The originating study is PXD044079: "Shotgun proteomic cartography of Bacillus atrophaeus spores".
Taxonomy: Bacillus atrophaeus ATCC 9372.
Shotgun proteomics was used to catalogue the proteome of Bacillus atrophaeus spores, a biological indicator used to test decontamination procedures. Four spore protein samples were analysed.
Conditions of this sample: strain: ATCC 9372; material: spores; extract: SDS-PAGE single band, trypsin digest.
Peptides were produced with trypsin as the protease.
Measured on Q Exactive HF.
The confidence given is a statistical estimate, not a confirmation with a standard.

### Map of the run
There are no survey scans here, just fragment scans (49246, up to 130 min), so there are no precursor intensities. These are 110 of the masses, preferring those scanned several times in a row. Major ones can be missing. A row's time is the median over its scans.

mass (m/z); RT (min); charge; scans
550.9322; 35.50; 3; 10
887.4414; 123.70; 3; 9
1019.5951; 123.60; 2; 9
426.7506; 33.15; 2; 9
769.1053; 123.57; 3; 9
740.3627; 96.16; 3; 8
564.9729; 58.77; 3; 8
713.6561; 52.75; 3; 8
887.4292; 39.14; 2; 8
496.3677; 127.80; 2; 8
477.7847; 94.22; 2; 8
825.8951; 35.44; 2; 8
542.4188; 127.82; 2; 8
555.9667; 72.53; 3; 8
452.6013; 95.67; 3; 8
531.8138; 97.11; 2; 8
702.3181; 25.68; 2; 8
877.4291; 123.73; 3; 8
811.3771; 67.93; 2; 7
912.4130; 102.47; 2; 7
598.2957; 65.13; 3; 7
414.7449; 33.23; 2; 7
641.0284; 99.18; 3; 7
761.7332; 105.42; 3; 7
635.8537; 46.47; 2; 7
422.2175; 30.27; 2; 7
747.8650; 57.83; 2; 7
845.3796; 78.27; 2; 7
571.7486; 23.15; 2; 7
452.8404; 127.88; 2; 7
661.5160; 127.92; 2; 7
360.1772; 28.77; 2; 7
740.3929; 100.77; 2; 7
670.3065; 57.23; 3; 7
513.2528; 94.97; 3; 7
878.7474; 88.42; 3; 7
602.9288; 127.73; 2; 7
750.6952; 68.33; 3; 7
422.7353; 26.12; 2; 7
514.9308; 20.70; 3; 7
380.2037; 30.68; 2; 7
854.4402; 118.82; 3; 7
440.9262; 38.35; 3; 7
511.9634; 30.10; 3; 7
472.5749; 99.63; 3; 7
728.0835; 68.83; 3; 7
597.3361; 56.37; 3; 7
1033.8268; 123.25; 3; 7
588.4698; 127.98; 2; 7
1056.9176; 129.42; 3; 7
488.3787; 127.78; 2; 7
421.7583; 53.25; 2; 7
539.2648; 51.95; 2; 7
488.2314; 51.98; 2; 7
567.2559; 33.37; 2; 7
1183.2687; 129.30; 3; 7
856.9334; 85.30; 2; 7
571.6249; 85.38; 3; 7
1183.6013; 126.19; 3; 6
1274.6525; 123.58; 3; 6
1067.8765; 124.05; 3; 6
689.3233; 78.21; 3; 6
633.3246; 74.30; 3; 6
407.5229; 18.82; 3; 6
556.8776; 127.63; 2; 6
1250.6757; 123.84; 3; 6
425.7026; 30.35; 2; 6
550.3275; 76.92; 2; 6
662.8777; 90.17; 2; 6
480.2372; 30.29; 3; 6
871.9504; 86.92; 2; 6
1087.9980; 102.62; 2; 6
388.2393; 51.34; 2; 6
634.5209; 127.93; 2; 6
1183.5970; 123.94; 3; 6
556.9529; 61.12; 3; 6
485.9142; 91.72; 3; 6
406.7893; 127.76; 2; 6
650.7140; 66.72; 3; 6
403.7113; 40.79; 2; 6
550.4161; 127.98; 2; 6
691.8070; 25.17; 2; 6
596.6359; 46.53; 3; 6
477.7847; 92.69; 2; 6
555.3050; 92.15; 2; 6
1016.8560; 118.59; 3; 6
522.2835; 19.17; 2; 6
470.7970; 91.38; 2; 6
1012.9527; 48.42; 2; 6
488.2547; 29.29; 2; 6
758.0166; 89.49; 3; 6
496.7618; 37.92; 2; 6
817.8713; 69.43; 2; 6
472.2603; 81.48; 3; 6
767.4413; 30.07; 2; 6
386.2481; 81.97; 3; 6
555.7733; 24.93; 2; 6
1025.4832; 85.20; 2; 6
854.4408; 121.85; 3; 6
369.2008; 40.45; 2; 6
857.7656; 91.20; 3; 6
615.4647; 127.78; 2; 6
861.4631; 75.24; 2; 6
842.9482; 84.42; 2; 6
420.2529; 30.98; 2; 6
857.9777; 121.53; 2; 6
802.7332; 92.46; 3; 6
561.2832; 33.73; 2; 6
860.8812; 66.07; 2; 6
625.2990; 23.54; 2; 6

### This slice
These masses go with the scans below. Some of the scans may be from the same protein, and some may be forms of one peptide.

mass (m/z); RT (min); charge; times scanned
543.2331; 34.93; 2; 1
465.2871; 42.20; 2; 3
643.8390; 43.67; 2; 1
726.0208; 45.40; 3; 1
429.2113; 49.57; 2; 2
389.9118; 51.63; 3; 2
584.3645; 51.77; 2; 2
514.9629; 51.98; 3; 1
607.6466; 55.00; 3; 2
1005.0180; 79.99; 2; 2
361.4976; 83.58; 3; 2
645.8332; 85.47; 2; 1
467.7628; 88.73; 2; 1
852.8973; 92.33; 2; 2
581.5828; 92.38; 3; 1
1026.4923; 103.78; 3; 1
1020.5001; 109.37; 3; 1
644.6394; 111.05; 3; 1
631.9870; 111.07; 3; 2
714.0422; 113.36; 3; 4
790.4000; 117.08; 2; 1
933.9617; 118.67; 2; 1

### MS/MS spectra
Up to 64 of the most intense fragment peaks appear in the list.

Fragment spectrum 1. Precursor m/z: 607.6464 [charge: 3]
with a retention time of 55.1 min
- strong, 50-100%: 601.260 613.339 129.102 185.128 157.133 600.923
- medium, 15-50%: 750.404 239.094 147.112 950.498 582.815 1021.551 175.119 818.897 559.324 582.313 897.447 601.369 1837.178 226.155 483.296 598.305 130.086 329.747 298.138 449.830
Peak labels:
175.119,y1 +R
613.339,y5
750.404,y6 +H
950.498,y8 +SI
1021.551,y9 +A
582.313,y11++ +AA
818.897,y16++
185.128,b2 +LA
157.133,a2
582.815,y11++ isotope
Putative peptide: LAAADSEAAASIHPNNIR
Probability: 0.90
Source protein: tRNA dimethylallyltransferase (miaA, A0ABN3ZA88)

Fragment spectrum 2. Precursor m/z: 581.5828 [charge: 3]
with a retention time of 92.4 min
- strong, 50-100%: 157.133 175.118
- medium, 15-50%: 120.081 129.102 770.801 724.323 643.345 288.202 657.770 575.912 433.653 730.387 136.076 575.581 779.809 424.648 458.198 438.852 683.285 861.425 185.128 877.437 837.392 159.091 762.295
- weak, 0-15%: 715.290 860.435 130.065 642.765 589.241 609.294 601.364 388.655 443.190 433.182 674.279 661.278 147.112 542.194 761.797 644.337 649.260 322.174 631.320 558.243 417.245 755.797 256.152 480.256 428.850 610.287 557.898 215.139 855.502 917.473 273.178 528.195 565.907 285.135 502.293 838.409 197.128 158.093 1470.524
Peak labels:
175.118,y1 +R
417.245,y3 +LE
643.345,y5 +PE
322.174,y5++
730.387,y6 +S
877.437,y7 +F
589.241,y9++ +FD[+37.9469]
657.770,y10++ +H
715.290,y11++ +D
779.809,y12++ +E
185.128,b2 +AI
433.653,b7++
158.093,y1-NH3
649.260,y10-NH3++
770.801,y12-H2O++
424.648,b7-H2O++
157.133,a2
575.581,prec-H2O+++
575.912,prec-NH3+++
285.135,internal HF
120.081,imm F
Putative peptide: AIEDHFDFSPELER, carrying a calcium ion in place of two protons (+37.947 Da) at an undetermined site
Probability: 0.90
Source protein: UTP--glucose-1-phosphate uridylyltransferase (BATR1942_15735, A0ABM5M1Q4)

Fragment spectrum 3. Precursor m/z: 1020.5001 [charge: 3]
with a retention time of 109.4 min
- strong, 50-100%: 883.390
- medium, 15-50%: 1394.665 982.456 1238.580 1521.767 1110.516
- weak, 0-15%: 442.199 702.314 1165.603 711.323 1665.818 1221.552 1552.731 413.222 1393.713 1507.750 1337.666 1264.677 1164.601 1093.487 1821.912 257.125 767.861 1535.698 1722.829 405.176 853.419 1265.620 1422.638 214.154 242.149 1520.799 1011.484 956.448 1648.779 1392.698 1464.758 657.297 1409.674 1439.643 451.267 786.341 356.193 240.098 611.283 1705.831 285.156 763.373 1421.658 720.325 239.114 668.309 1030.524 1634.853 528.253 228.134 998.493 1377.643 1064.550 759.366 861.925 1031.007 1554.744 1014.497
Peak labels:
413.222,y3 +THR
528.253,y4 +D
657.297,y5 +E
786.341,y6 +E
883.390,y7 +P
442.199,y7++
982.456,y8 +V
1110.516,y9 +Q
1238.580,y10 +Q
1337.666,y11 +V
1394.665,y12 +G
1507.750,y13 +I
1409.674,y24++
242.149,b2 +QL
1439.643,b12
720.325,b12++
1552.731,b13 +I
1665.818,b14 +I
1722.829,b15 +G
861.925,b15++
1821.912,b16 +V
1093.487,y9-NH3
1221.552,y10-NH3
611.283,y10-NH3++
1377.643,y12-NH3
668.309,b11-NH3++
1421.658,b12-H2O
1422.638,b12-NH3
711.323,b12-H2O++
1535.698,b13-NH3
767.861,b13-H2O++
1648.779,b14-NH3
1705.831,b15-NH3
853.419,b15-NH3++
1030.524,b18-H2O++
1031.007,b18-NH3++
214.154,a2
1014.497,prec-H2O+++
228.134,internal VQ
239.114,internal TH
257.125,internal QQ
285.156,internal GVQ
356.193,internal VQQ
Putative peptide: QLMDEYDRTLSSIIGVQQVPEEDTHR
Probability: 0.98
Source protein: UTP--glucose-1-phosphate uridylyltransferase (BATR1942_15735, A0ABM5M1Q4)

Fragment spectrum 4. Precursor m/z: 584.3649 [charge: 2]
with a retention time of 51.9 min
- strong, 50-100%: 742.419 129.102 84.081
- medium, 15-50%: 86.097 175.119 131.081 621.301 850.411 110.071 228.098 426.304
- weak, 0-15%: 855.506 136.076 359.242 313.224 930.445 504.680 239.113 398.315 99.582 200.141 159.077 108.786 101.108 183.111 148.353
Peak labels:
175.119,y1 +R
742.419,y8
855.506,y9 +I
200.141,b2 +KA
313.224,b3 +I
426.304,b4 +I
183.111,b2-NH3
101.108,a1
398.315,a4
131.081,internal GT-CO
159.077,internal GT
84.081,imm K-NH3
86.097,imm L/I
Putative peptide: KAIIPAAGLGTR
Probability: 0.90
Source protein: UTP--glucose-1-phosphate uridylyltransferase (BATR1942_15735, A0ABM5M1Q4)

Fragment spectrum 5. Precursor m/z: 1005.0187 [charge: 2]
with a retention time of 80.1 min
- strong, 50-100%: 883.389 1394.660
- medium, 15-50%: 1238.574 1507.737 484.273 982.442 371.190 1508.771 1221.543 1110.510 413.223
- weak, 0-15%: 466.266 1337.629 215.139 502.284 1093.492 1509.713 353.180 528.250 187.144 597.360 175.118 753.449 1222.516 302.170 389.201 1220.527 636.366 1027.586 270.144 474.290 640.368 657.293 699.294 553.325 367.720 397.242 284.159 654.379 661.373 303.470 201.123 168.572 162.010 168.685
Relative to scan 3, this peptide measures about 1050.46 Da lighter. The peaks in common include that scan's y4, y5, y7, y8, y9, y10, y12 and y13. Moved by the same mass: scan 3's b13 to 502.284 (b5 here).
Peak labels:
175.118,y1 +R
413.223,y3 +TH
528.250,y4 +D
657.293,y5 +E
883.389,y7 +PE
982.442,y8 +V
1110.510,y9 +Q
1238.574,y10 +Q
1337.629,y11 +V
1394.660,y12 +G
1507.737,y13 +I
215.139,b2 +TL
302.170,b3 +S
389.201,b4 +S
502.284,b5 +I
1027.586,b10
1093.492,y9-NH3
1221.543,y10-NH3
284.159,b3-H2O
371.190,b4-H2O
484.273,b5-H2O
597.360,b6-H2O
654.379,b7-H2O
753.449,b8-H2O
187.144,a2
474.290,a5
201.123,internal LS
Putative peptide: TLSSIIGVQQVPEEDTHR
Probability: 0.99
Source protein: UTP--glucose-1-phosphate uridylyltransferase (BATR1942_15735, A0ABM5M1Q4)

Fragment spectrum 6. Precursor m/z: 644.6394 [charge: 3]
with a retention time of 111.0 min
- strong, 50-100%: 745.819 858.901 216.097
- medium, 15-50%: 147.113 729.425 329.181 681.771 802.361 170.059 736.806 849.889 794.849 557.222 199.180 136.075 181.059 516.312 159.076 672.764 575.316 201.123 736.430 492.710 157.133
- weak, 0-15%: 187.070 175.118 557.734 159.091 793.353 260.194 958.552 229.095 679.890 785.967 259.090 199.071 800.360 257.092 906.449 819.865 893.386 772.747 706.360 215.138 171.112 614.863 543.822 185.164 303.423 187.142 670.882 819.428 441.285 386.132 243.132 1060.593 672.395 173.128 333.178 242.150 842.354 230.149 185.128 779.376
Peak labels:
147.113,y1 +K
333.178,y3 +GE
575.316,y5 +NK
706.360,y6 +M
819.428,y7 +L
745.819,y12++
802.361,y13++ +I
858.901,y14++ +L
216.097,b2 +SQ
329.181,b3 +L
800.360,b13++
893.386,b15++ +GE
736.806,y12-H2O++
793.353,y13-H2O++
849.889,y14-H2O++
199.071,b2-NH3
819.865,b14-H2O++
159.076,internal GE-CO
187.070,internal GE
215.138,internal EL-CO
242.150,internal QL
243.132,internal EL
Putative peptide: SQLIPFMEELMNKGEK with a potassium ion in place of a proton (+37.956 Da) (unlocalised)
Probability: 0.90
Source protein: UTP--glucose-1-phosphate uridylyltransferase (BATR1942_15735, A0ABM5M1Q4)

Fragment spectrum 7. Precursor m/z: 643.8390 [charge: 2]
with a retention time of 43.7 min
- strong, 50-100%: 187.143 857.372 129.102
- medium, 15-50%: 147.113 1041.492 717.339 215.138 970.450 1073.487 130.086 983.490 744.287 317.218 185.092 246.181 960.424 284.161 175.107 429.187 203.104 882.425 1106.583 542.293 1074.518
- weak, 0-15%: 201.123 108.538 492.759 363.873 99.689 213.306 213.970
Peak labels:
147.113,y1 +K
246.181,y2 +V
317.218,y3 +A
744.287,b6
857.372,b7 +I
429.187,b7++
970.450,b8 +I
1041.492,b9 +A
129.102,y1-H2O
130.086,y1-NH3
Putative peptide: RNDEDNIIAVK
Probability: 0.99
Source protein: DUF3892 domain-containing protein (BATR1942_15895, A0ABM5M216)

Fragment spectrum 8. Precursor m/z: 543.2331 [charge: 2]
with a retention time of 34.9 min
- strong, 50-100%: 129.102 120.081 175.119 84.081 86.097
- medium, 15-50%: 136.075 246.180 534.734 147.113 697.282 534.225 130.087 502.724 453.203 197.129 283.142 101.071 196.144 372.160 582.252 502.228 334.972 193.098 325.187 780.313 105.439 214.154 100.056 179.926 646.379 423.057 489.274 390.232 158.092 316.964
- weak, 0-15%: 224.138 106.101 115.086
Peak labels:
175.119,y1 +R
453.203,y3 +YD
582.252,y4 +E
697.282,y5 +D
158.092,y1-NH3
780.313,y6-CH4SO
224.138,b2-H2O
325.187,b3-CH4SO
372.160,b3-NH3
101.071,a1
214.154,a2
534.225,prec-H2O++
86.097,imm L/I
136.075,imm Y
Putative peptide: QLM[+15.9949]DEYDR
Probability: 0.99
Source protein: UTP--glucose-1-phosphate uridylyltransferase (BATR1942_15735, A0ABM5M1Q4)

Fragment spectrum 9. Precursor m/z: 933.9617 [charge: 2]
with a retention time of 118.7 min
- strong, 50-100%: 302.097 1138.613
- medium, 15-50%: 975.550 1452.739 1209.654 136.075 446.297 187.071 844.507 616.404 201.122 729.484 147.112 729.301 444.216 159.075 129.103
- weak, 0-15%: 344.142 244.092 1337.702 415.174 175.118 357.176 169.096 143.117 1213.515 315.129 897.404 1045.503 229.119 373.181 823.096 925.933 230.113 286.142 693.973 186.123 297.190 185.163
Peak labels:
147.112,y1 +K
446.297,y4 +SLV
616.404,y6 +GI
729.484,y7 +I
844.507,y8 +D
975.550,y9 +M
1138.613,y10 +Y
1209.654,y11 +A
1337.702,y12 +Q
1452.739,y13 +D
187.071,b2 +DA
302.097,b3 +D
415.174,b4 +I
729.301,b7 +DQA
129.103,y1-H2O
159.075,a2
201.122,internal IS
229.119,internal DI
244.092,internal DQ
315.129,internal DQA
344.142,internal DID
357.176,internal IDQ
136.075,imm Y
Putative peptide: DADIDQAYMDIGISLVK
Probability: 0.99
Source protein: YugN-like family protein (BATR1942_13510, A0ABN3ZD31)

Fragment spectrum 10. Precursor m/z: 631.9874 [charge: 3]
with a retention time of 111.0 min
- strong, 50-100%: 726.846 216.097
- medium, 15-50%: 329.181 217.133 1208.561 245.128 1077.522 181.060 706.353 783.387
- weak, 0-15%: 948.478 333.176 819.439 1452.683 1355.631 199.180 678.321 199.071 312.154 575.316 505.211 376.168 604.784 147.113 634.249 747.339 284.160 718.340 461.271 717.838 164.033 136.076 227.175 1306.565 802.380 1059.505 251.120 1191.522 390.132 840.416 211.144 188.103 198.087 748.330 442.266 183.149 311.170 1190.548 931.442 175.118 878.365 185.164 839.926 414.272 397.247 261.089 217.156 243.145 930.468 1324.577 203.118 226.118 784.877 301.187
Compared with scan 6, this peptide measures about 37.96 Da lighter. Shared peaks include that scan's b2, b3, y1, y3, y5, y6 and y7. Moved by the same mass, divided by the ion's charge: that scan's y12++ to 726.846, y13++ to 783.387, y14++ to 839.926.
Peak labels:
147.113,y1 +K
333.176,y3 +GE
461.271,y4 +K
575.316,y5 +N
706.353,y6 +M
819.439,y7 +L
948.478,y8 +E
1077.522,y9 +E
1208.561,y10 +M
604.784,y10++
1355.631,y11 +F
678.321,y11++
1452.683,y12 +P
726.846,y12++
783.387,y13++ +I
839.926,y14++ +L
216.097,b2 +SQ
329.181,b3 +L
442.266,b4 +I
930.468,y8-H2O
1059.505,y9-H2O
1190.548,y10-H2O
717.838,y12-H2O++
198.087,b2-H2O
199.071,b2-NH3
311.170,b3-H2O
312.154,b3-NH3
188.103,a2
301.187,a3
414.272,a4
183.149,internal IP-CO
199.180,internal LI-CO
211.144,internal IP
217.133,internal PF-CO
227.175,internal LI
243.145,internal NK
245.128,internal PF
261.089,internal ME
376.168,internal PFM
390.132,internal MEE
505.211,internal PFME
634.249,internal PFMEE
747.339,internal PFMEEL
718.340,y12-H2O++ isotope
Putative peptide: SQLIPFMEELMNKGEK
Probability: 0.99
Source protein: UTP--glucose-1-phosphate uridylyltransferase (BATR1942_15735, A0ABM5M1Q4)

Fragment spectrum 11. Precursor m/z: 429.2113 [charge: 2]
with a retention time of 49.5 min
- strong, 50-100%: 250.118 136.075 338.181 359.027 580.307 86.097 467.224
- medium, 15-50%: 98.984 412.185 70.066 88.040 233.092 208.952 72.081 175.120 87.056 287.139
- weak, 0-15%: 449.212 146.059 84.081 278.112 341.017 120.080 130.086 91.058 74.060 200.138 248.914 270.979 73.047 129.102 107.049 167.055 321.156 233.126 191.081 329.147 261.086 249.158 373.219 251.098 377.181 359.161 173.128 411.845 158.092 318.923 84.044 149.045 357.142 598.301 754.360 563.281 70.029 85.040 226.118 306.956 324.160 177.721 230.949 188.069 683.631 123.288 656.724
Peak labels: none made
Putative peptide: unassigned

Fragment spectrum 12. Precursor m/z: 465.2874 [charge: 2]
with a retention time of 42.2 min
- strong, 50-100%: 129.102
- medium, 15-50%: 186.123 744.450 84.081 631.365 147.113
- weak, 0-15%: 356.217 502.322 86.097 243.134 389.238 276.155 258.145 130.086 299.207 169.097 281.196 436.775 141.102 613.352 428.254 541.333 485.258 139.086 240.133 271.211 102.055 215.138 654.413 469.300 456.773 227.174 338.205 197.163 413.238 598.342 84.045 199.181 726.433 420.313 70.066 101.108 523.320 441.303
Peak labels:
147.113,y1 +K
276.155,y2 +E
389.238,y3 +L
502.322,y4 +L
631.365,y5 +E
744.450,y6 +I
436.775,y7++ +K
186.123,b2 +GK
299.207,b3 +I
428.254,b4 +E
541.333,b5 +L
654.413,b6 +L
129.102,y1-H2O
130.086,y1-NH3
258.145,y2-H2O
613.352,y5-H2O
726.433,y6-H2O
169.097,b2-NH3
281.196,b3-H2O
523.320,b5-H2O
271.211,a3
456.773,prec-NH3++
199.181,internal LL-CO
215.138,internal IE-CO
227.174,internal LL
243.134,internal IE
338.205,internal IEL-H2O
356.217,internal IEL
469.300,internal IELL
485.258,internal ELLE
84.045,imm E-H2O
84.081,imm K-NH3
86.097,imm L/I
101.108,imm K
102.055,imm E
Putative peptide: GKIELLEK
Probability: 0.99
Source protein: UTP--glucose-1-phosphate uridylyltransferase (BATR1942_15735, A0ABM5M1Q4)

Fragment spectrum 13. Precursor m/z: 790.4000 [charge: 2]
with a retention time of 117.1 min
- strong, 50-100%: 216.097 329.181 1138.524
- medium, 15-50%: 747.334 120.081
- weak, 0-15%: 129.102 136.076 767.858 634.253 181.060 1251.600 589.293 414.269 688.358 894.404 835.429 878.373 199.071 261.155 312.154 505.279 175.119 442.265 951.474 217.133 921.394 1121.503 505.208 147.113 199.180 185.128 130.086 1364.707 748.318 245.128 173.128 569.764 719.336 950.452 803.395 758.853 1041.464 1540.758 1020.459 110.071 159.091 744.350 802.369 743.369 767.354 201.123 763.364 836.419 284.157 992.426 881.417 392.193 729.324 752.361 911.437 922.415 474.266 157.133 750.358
Against scan 10, this peptide measures about 314.15 Da lighter. Recurring here: scan 10's b2, b3, b4 and y1. Shifted by that mass: that scan's y5 to 261.155 (y2 here), y6 to 392.193 (y3 here), y7 to 505.279 (y4 here), y9 to 763.364 (y6 here), y10 to 894.404 (y7 here).
Peak labels:
147.113,y1 +K
261.155,y2 +N
392.193,y3 +M
505.279,y4 +L
763.364,y6 +EE
894.404,y7 +M
1041.464,y8 +F
1138.524,y9 +P
569.764,y9++
1251.600,y10 +I
216.097,b2 +SQ
329.181,b3 +L
442.265,b4 +I
129.102,y1-H2O
130.086,y1-NH3
1121.503,y9-NH3
199.071,b2-NH3
312.154,b3-NH3
414.269,a4
217.133,internal PF-CO
245.128,internal PF
505.208,internal PFME
634.253,internal PFMEE
747.334,internal PFMEEL
120.081,imm F
Putative peptide: SQLIPFMEELMNK
Probability: 0.99
Source protein: UTP--glucose-1-phosphate uridylyltransferase (BATR1942_15735, A0ABM5M1Q4)

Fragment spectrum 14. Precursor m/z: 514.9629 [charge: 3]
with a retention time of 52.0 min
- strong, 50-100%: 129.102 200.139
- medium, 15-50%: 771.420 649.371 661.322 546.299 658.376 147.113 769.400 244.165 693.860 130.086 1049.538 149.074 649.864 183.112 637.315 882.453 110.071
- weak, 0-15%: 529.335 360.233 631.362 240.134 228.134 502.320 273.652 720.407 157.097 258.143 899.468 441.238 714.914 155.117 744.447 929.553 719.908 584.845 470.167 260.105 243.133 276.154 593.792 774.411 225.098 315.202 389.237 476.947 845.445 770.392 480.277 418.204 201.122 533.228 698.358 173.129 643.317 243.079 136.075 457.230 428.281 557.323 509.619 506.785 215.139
Relative to scan 12, the neutral mass is about 613.31 Da heavier. The peaks in common include scan 12's y1, y2, y3, y4, y5 and y6.
Peak labels:
147.113,y1 +K
276.154,y2 +E
389.237,y3 +L
502.320,y4 +L
631.362,y5 +E
744.447,y6 +I
929.553,y8 +GK
529.335,y9++ +K
658.376,y11++ +EE
714.914,y12++ +L
476.947,y12+++
228.134,b2 +NL
129.102,y1-H2O
130.086,y1-NH3
258.143,y2-H2O
584.845,y10-H2O++
649.371,y11-H2O++
649.864,y11-NH3++
200.139,a2
Putative peptide: NLEEKGKIELLEK
Probability: 0.99
Source protein: UTP--glucose-1-phosphate uridylyltransferase (BATR1942_15735, A0ABM5M1Q4)

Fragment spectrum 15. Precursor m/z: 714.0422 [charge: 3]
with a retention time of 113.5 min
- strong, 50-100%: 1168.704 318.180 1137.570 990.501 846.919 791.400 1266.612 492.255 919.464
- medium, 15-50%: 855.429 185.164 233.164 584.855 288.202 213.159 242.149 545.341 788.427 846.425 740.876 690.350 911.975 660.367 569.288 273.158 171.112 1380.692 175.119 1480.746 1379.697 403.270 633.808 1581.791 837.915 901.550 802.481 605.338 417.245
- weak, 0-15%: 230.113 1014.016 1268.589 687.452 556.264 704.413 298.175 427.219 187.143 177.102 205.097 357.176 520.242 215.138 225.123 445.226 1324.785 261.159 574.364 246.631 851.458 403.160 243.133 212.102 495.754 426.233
Peak labels:
175.119,y1 +R
288.202,y2 +L
417.245,y3 +E
545.341,y4 +K
788.427,y6 +QD
919.464,y7 +M
990.501,y8 +A
495.754,y8++
1137.570,y9 +F
569.288,y9++
1266.612,y10 +E
633.808,y10++
1379.697,y11 +L
690.350,y11++
740.876,y12++ +T
1581.791,y13 +T
791.400,y13++
855.429,y14++ +Q
911.975,y15++ +I
1014.016,y17++ +GF
171.112,b2 +LG
318.180,b3 +F
660.367,b6 +IQT
1480.746,b13
846.425,y14-H2O++
846.919,y14-NH3++
177.102,internal GF-CO
187.143,internal TL-CO
205.097,internal GF
212.102,internal QT-H2O
215.138,internal TL
225.123,internal LE-H2O
230.113,internal QT
233.164,internal FI-CO
242.149,internal IQ
243.133,internal LE
261.159,internal FI
445.226,internal TTLE
1380.692,y11 isotope
Putative peptide: LGFIQTTLEFAMQDKELR
Probability: 0.99
Source protein: UTP--glucose-1-phosphate uridylyltransferase (BATR1942_15735, A0ABM5M1Q4)

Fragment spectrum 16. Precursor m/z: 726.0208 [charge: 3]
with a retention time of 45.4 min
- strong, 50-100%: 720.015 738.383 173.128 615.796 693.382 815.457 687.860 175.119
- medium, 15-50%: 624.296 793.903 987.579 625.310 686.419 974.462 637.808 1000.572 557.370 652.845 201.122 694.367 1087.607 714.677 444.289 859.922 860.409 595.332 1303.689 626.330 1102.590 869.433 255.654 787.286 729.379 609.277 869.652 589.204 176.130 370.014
Peak labels:
175.119,y1 +R
444.289,y4 +VAV
557.370,y5 +I
686.419,y6 +E
815.457,y7 +E
1000.572,y9 +GK
1087.607,y10 +S
1303.689,y12 +DT
687.860,y13++ +A
738.383,y14++ +T
859.922,y16++ +DQ
729.379,y14-H2O++
793.903,y15-NH3++
720.015,prec-H2O+++
Putative peptide: QTNNDQTADTSGKEEIVAVR
Probability: 0.99
Source protein: DUF3892 domain-containing protein (BATR1942_15895, A0ABM5M216)

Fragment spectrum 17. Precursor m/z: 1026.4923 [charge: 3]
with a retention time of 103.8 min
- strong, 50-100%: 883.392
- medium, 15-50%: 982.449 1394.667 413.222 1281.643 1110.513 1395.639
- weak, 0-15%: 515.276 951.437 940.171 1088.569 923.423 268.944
Peak labels:
413.222,y3 +THR
883.392,y7
982.449,y8 +V
1110.513,y9 +Q
1394.667,y12 +GVQ
Putative peptide: QLM[+15.9949]DEYDRTLSSIIGVQQVPEEDTHR picked at isotope +2
Probability: 0.25
Also possible: Q[+0.9840]LM[+15.9949]DEYDRTLSSIIGVQQVPEEDTHR picked at isotope +1 - 0.15; QLM[+15.9949]DEYDRTLSSIIGVQ[+0.9840]QVPEEDTHR picked at isotope +1 - 0.15; something unlisted - 0.45
Source protein: UTP--glucose-1-phosphate uridylyltransferase (BATR1942_15735, A0ABM5M1Q4), if the peptide is right

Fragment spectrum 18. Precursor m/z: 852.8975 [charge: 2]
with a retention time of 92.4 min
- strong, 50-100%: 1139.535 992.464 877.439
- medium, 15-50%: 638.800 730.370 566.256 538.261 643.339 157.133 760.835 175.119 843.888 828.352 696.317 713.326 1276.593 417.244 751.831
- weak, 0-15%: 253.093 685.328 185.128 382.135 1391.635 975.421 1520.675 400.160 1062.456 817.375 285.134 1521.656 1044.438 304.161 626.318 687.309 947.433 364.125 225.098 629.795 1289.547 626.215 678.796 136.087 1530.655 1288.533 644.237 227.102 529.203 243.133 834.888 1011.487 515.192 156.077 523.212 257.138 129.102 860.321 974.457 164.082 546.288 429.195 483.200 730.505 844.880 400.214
Compared with scan 2, the neutral mass is about 37.95 Da lighter. Recurring here: scan 2's b2, y1, y3, y5, y6 and y7. Shifted by that mass, divided by the ion's charge: scan 2's y10++ to 638.800, y11++ to 696.317, y12++ to 760.835.
Peak labels:
175.119,y1 +R
304.161,y2 +E
417.244,y3 +L
546.288,y4 +E
643.339,y5 +P
730.370,y6 +S
877.439,y7 +F
992.464,y8 +D
1139.535,y9 +F
1276.593,y10 +H
638.800,y10++
1391.635,y11 +D
696.317,y11++
1520.675,y12 +E
760.835,y12++
817.375,y13++ +I
185.128,b2 +AI
429.195,b4 +ED
566.256,b5 +H
713.326,b6 +F
828.352,b7 +D
975.421,b8 +F
1062.456,b9 +S
1288.533,b11 +PE
400.214,y3-NH3
626.318,y5-NH3
974.457,y8-H2O
629.795,y10-H2O++
687.309,y11-H2O++
751.831,y12-H2O++
1044.438,b9-H2O
157.133,a2
538.261,a5
685.328,a6
843.888,prec-H2O++
225.098,internal DH-CO
227.102,internal PE
243.133,internal IE
253.093,internal DH
257.138,internal HF-CO
285.134,internal HF
364.125,internal EDH-H2O
382.135,internal EDH
400.160,internal DHF
515.192,internal DHFD
529.203,internal EDHF
1289.547,b11 isotope
Putative peptide: AIEDHFDFSPELER
Probability: 0.99
Source protein: UTP--glucose-1-phosphate uridylyltransferase (BATR1942_15735, A0ABM5M1Q4)

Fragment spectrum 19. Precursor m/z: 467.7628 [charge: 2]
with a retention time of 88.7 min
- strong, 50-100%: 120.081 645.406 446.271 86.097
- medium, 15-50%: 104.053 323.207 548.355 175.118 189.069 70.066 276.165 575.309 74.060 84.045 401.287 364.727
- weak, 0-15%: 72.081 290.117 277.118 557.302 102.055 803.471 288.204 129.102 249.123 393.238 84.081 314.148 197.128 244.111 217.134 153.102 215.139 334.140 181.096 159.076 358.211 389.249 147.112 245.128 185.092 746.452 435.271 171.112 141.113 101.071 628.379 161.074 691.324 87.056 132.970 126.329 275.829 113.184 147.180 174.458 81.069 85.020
Peak labels:
175.118,y1 +R
288.204,y2 +L
401.287,y3 +L
548.355,y4 +F
645.406,y5 +P
323.207,y5++
746.452,y6 +T
803.471,y7 +G
189.069,b2 +MG
290.117,b3 +T
628.379,y5-NH3
364.727,y6-H2O++
393.238,y7-H2O++
161.074,a2
159.076,internal GT
217.134,internal PF-CO
245.128,internal PF
358.211,internal PFL
70.066,imm P
74.060,imm T
86.097,imm L/I
104.053,imm M
120.081,imm F
Putative peptide: MGTPFLLR
Probability: 0.99
Source protein: YugN-like family protein (BATR1942_13510, A0ABN3ZD31)

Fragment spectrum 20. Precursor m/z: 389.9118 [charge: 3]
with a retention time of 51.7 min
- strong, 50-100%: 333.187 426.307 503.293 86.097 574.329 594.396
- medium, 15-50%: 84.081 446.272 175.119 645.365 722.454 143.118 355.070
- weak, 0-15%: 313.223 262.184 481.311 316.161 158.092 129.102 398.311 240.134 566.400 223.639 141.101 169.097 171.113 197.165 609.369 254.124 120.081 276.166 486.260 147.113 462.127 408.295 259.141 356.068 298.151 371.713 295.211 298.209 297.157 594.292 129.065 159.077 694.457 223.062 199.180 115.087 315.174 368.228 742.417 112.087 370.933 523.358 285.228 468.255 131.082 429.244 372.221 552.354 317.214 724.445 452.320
Same neutral mass as scan 4, at another charge and at about the same time. Recurring here: that scan's b3, b4, y1 and y8.
Peak labels:
175.119,y1 +R
276.166,y2 +T
333.187,y3 +G
446.272,y4 +L
223.639,y4++
503.293,y5 +G
574.329,y6 +A
645.365,y7 +A
742.417,y8 +P
371.713,y8++
313.223,b3 +KAI
426.307,b4 +I
523.358,b5 +P
262.184,b5++
594.396,b6 +A
722.454,b8 +AG
158.092,y1-NH3
259.141,y2-NH3
315.174,y3-H2O
316.161,y3-NH3
429.244,y4-NH3
295.211,b3-H2O
408.295,b4-H2O
285.228,a3
398.311,a4
566.400,a6
694.457,a8
129.065,internal AG
131.082,internal GT-CO
141.101,internal PA-CO
143.118,internal GL-CO
159.077,internal GT
169.097,internal PA
171.113,internal GL
240.134,internal PAA
297.157,internal PAAG
298.209,internal AII
84.081,imm K-NH3
86.097,imm L/I
112.087,imm R-NH3
Putative peptide: KAIIPAAGLGTR
Probability: 0.99
Source protein: UTP--glucose-1-phosphate uridylyltransferase (BATR1942_15735, A0ABM5M1Q4)

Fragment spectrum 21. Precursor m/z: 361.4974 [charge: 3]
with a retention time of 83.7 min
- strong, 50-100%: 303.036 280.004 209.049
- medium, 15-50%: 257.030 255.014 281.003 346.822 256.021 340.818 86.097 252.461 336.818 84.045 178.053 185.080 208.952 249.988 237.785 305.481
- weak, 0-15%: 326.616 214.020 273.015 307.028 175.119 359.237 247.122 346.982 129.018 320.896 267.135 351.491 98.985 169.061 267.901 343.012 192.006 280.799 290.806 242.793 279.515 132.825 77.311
Peak labels: none made
Putative peptide: unidentified

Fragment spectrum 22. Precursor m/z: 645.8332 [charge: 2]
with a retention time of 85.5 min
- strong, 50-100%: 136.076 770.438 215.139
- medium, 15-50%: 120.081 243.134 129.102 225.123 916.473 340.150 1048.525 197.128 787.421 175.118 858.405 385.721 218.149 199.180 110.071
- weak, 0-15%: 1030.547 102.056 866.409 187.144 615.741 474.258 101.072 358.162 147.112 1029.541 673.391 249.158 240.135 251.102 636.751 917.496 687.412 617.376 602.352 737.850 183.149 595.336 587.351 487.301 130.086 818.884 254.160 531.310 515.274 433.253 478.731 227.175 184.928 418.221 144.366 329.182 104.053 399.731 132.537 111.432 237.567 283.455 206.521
Peak labels:
147.112,y1 +K
218.149,y2 +A
531.310,y5 +LAE
602.352,y6 +A
673.391,y7 +A
770.438,y8 +P
385.721,y8++
1048.525,y10 +DY
243.134,b2 +EL
358.162,b3 +D
129.102,y1-H2O
130.086,y1-NH3
329.182,y3-H2O
916.473,y9-NH3
225.123,b2-H2O
340.150,b3-H2O
102.056,a1
215.139,a2
240.135,internal PAA
136.076,imm Y
Putative peptide: ELDYPAALAEAK
Probability: 0.99
Source protein: DUF3892 domain-containing protein (BATR1942_15895, A0ABM5M216)

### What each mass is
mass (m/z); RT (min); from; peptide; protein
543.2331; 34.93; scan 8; QLM[+15.9949]DEYDR; UTP--glucose-1-phosphate uridylyltransferase (A0ABM5M1Q4)
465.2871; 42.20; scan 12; GKIELLEK; UTP--glucose-1-phosphate uridylyltransferase (A0ABM5M1Q4)
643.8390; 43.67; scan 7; RNDEDNIIAVK; DUF3892 domain-containing protein (A0ABM5M216)
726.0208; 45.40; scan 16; QTNNDQTADTSGKEEIVAVR; DUF3892 domain-containing protein (A0ABM5M216)
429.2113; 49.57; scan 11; no label; -
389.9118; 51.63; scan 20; KAIIPAAGLGTR; UTP--glucose-1-phosphate uridylyltransferase (A0ABM5M1Q4)
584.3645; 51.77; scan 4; KAIIPAAGLGTR; UTP--glucose-1-phosphate uridylyltransferase (A0ABM5M1Q4)
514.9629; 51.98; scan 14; NLEEKGKIELLEK; UTP--glucose-1-phosphate uridylyltransferase (A0ABM5M1Q4)
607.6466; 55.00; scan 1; LAAADSEAAASIHPNNIR; miaA
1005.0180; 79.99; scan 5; TLSSIIGVQQVPEEDTHR; UTP--glucose-1-phosphate uridylyltransferase (A0ABM5M1Q4)
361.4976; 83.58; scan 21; no label; -
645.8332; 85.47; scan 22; ELDYPAALAEAK; DUF3892 domain-containing protein (A0ABM5M216)
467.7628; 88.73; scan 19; MGTPFLLR; YugN-like family protein (A0ABN3ZD31)
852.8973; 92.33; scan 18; AIEDHFDFSPELER; UTP--glucose-1-phosphate uridylyltransferase (A0ABM5M1Q4)
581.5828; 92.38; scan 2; AIEDHFDFSPELER, carrying a calcium ion in place of two protons (+37.947 Da) at an undetermined site; UTP--glucose-1-phosphate uridylyltransferase (A0ABM5M1Q4)
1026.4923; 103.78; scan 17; QLM[+15.9949]DEYDRTLSSIIGVQQVPEEDTHR picked at isotope +2 (only a guess); UTP--glucose-1-phosphate uridylyltransferase (A0ABM5M1Q4), if the peptide is right
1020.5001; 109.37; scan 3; QLMDEYDRTLSSIIGVQQVPEEDTHR; UTP--glucose-1-phosphate uridylyltransferase (A0ABM5M1Q4)
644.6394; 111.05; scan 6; SQLIPFMEELMNKGEK, carrying a potassium ion in place of a proton (+37.956 Da) at an undetermined site; UTP--glucose-1-phosphate uridylyltransferase (A0ABM5M1Q4)
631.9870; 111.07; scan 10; SQLIPFMEELMNKGEK; UTP--glucose-1-phosphate uridylyltransferase (A0ABM5M1Q4)
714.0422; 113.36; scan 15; LGFIQTTLEFAMQDKELR; UTP--glucose-1-phosphate uridylyltransferase (A0ABM5M1Q4)
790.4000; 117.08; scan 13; SQLIPFMEELMNK; UTP--glucose-1-phosphate uridylyltransferase (A0ABM5M1Q4)
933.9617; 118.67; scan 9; DADIDQAYMDIGISLVK; YugN-like family protein (A0ABN3ZD31)

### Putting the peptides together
- Scans 2, 3, 4, 5, 6, 8, 10, 12, 13, 14, 15, 18 and 20: 10 peptides of UTP--glucose-1-phosphate uridylyltransferase (BATR1942_15735, A0ABM5M1Q4). These scans cover residues 6-17, 63-89, 144-169 and 259-292 of its 292 residues. Scan 17 may belong here too.
- Scans 7, 16 and 22: 3 peptides of DUF3892 domain-containing protein (BATR1942_15895, A0ABM5M216). These scans cover residues 15-45 and 51-62 of its 98 residues.
- Scans 9 and 19: 2 peptides of YugN-like family protein (BATR1942_13510, A0ABN3ZD31). These scans cover residues 73-80 and 110-126 of its 134 residues.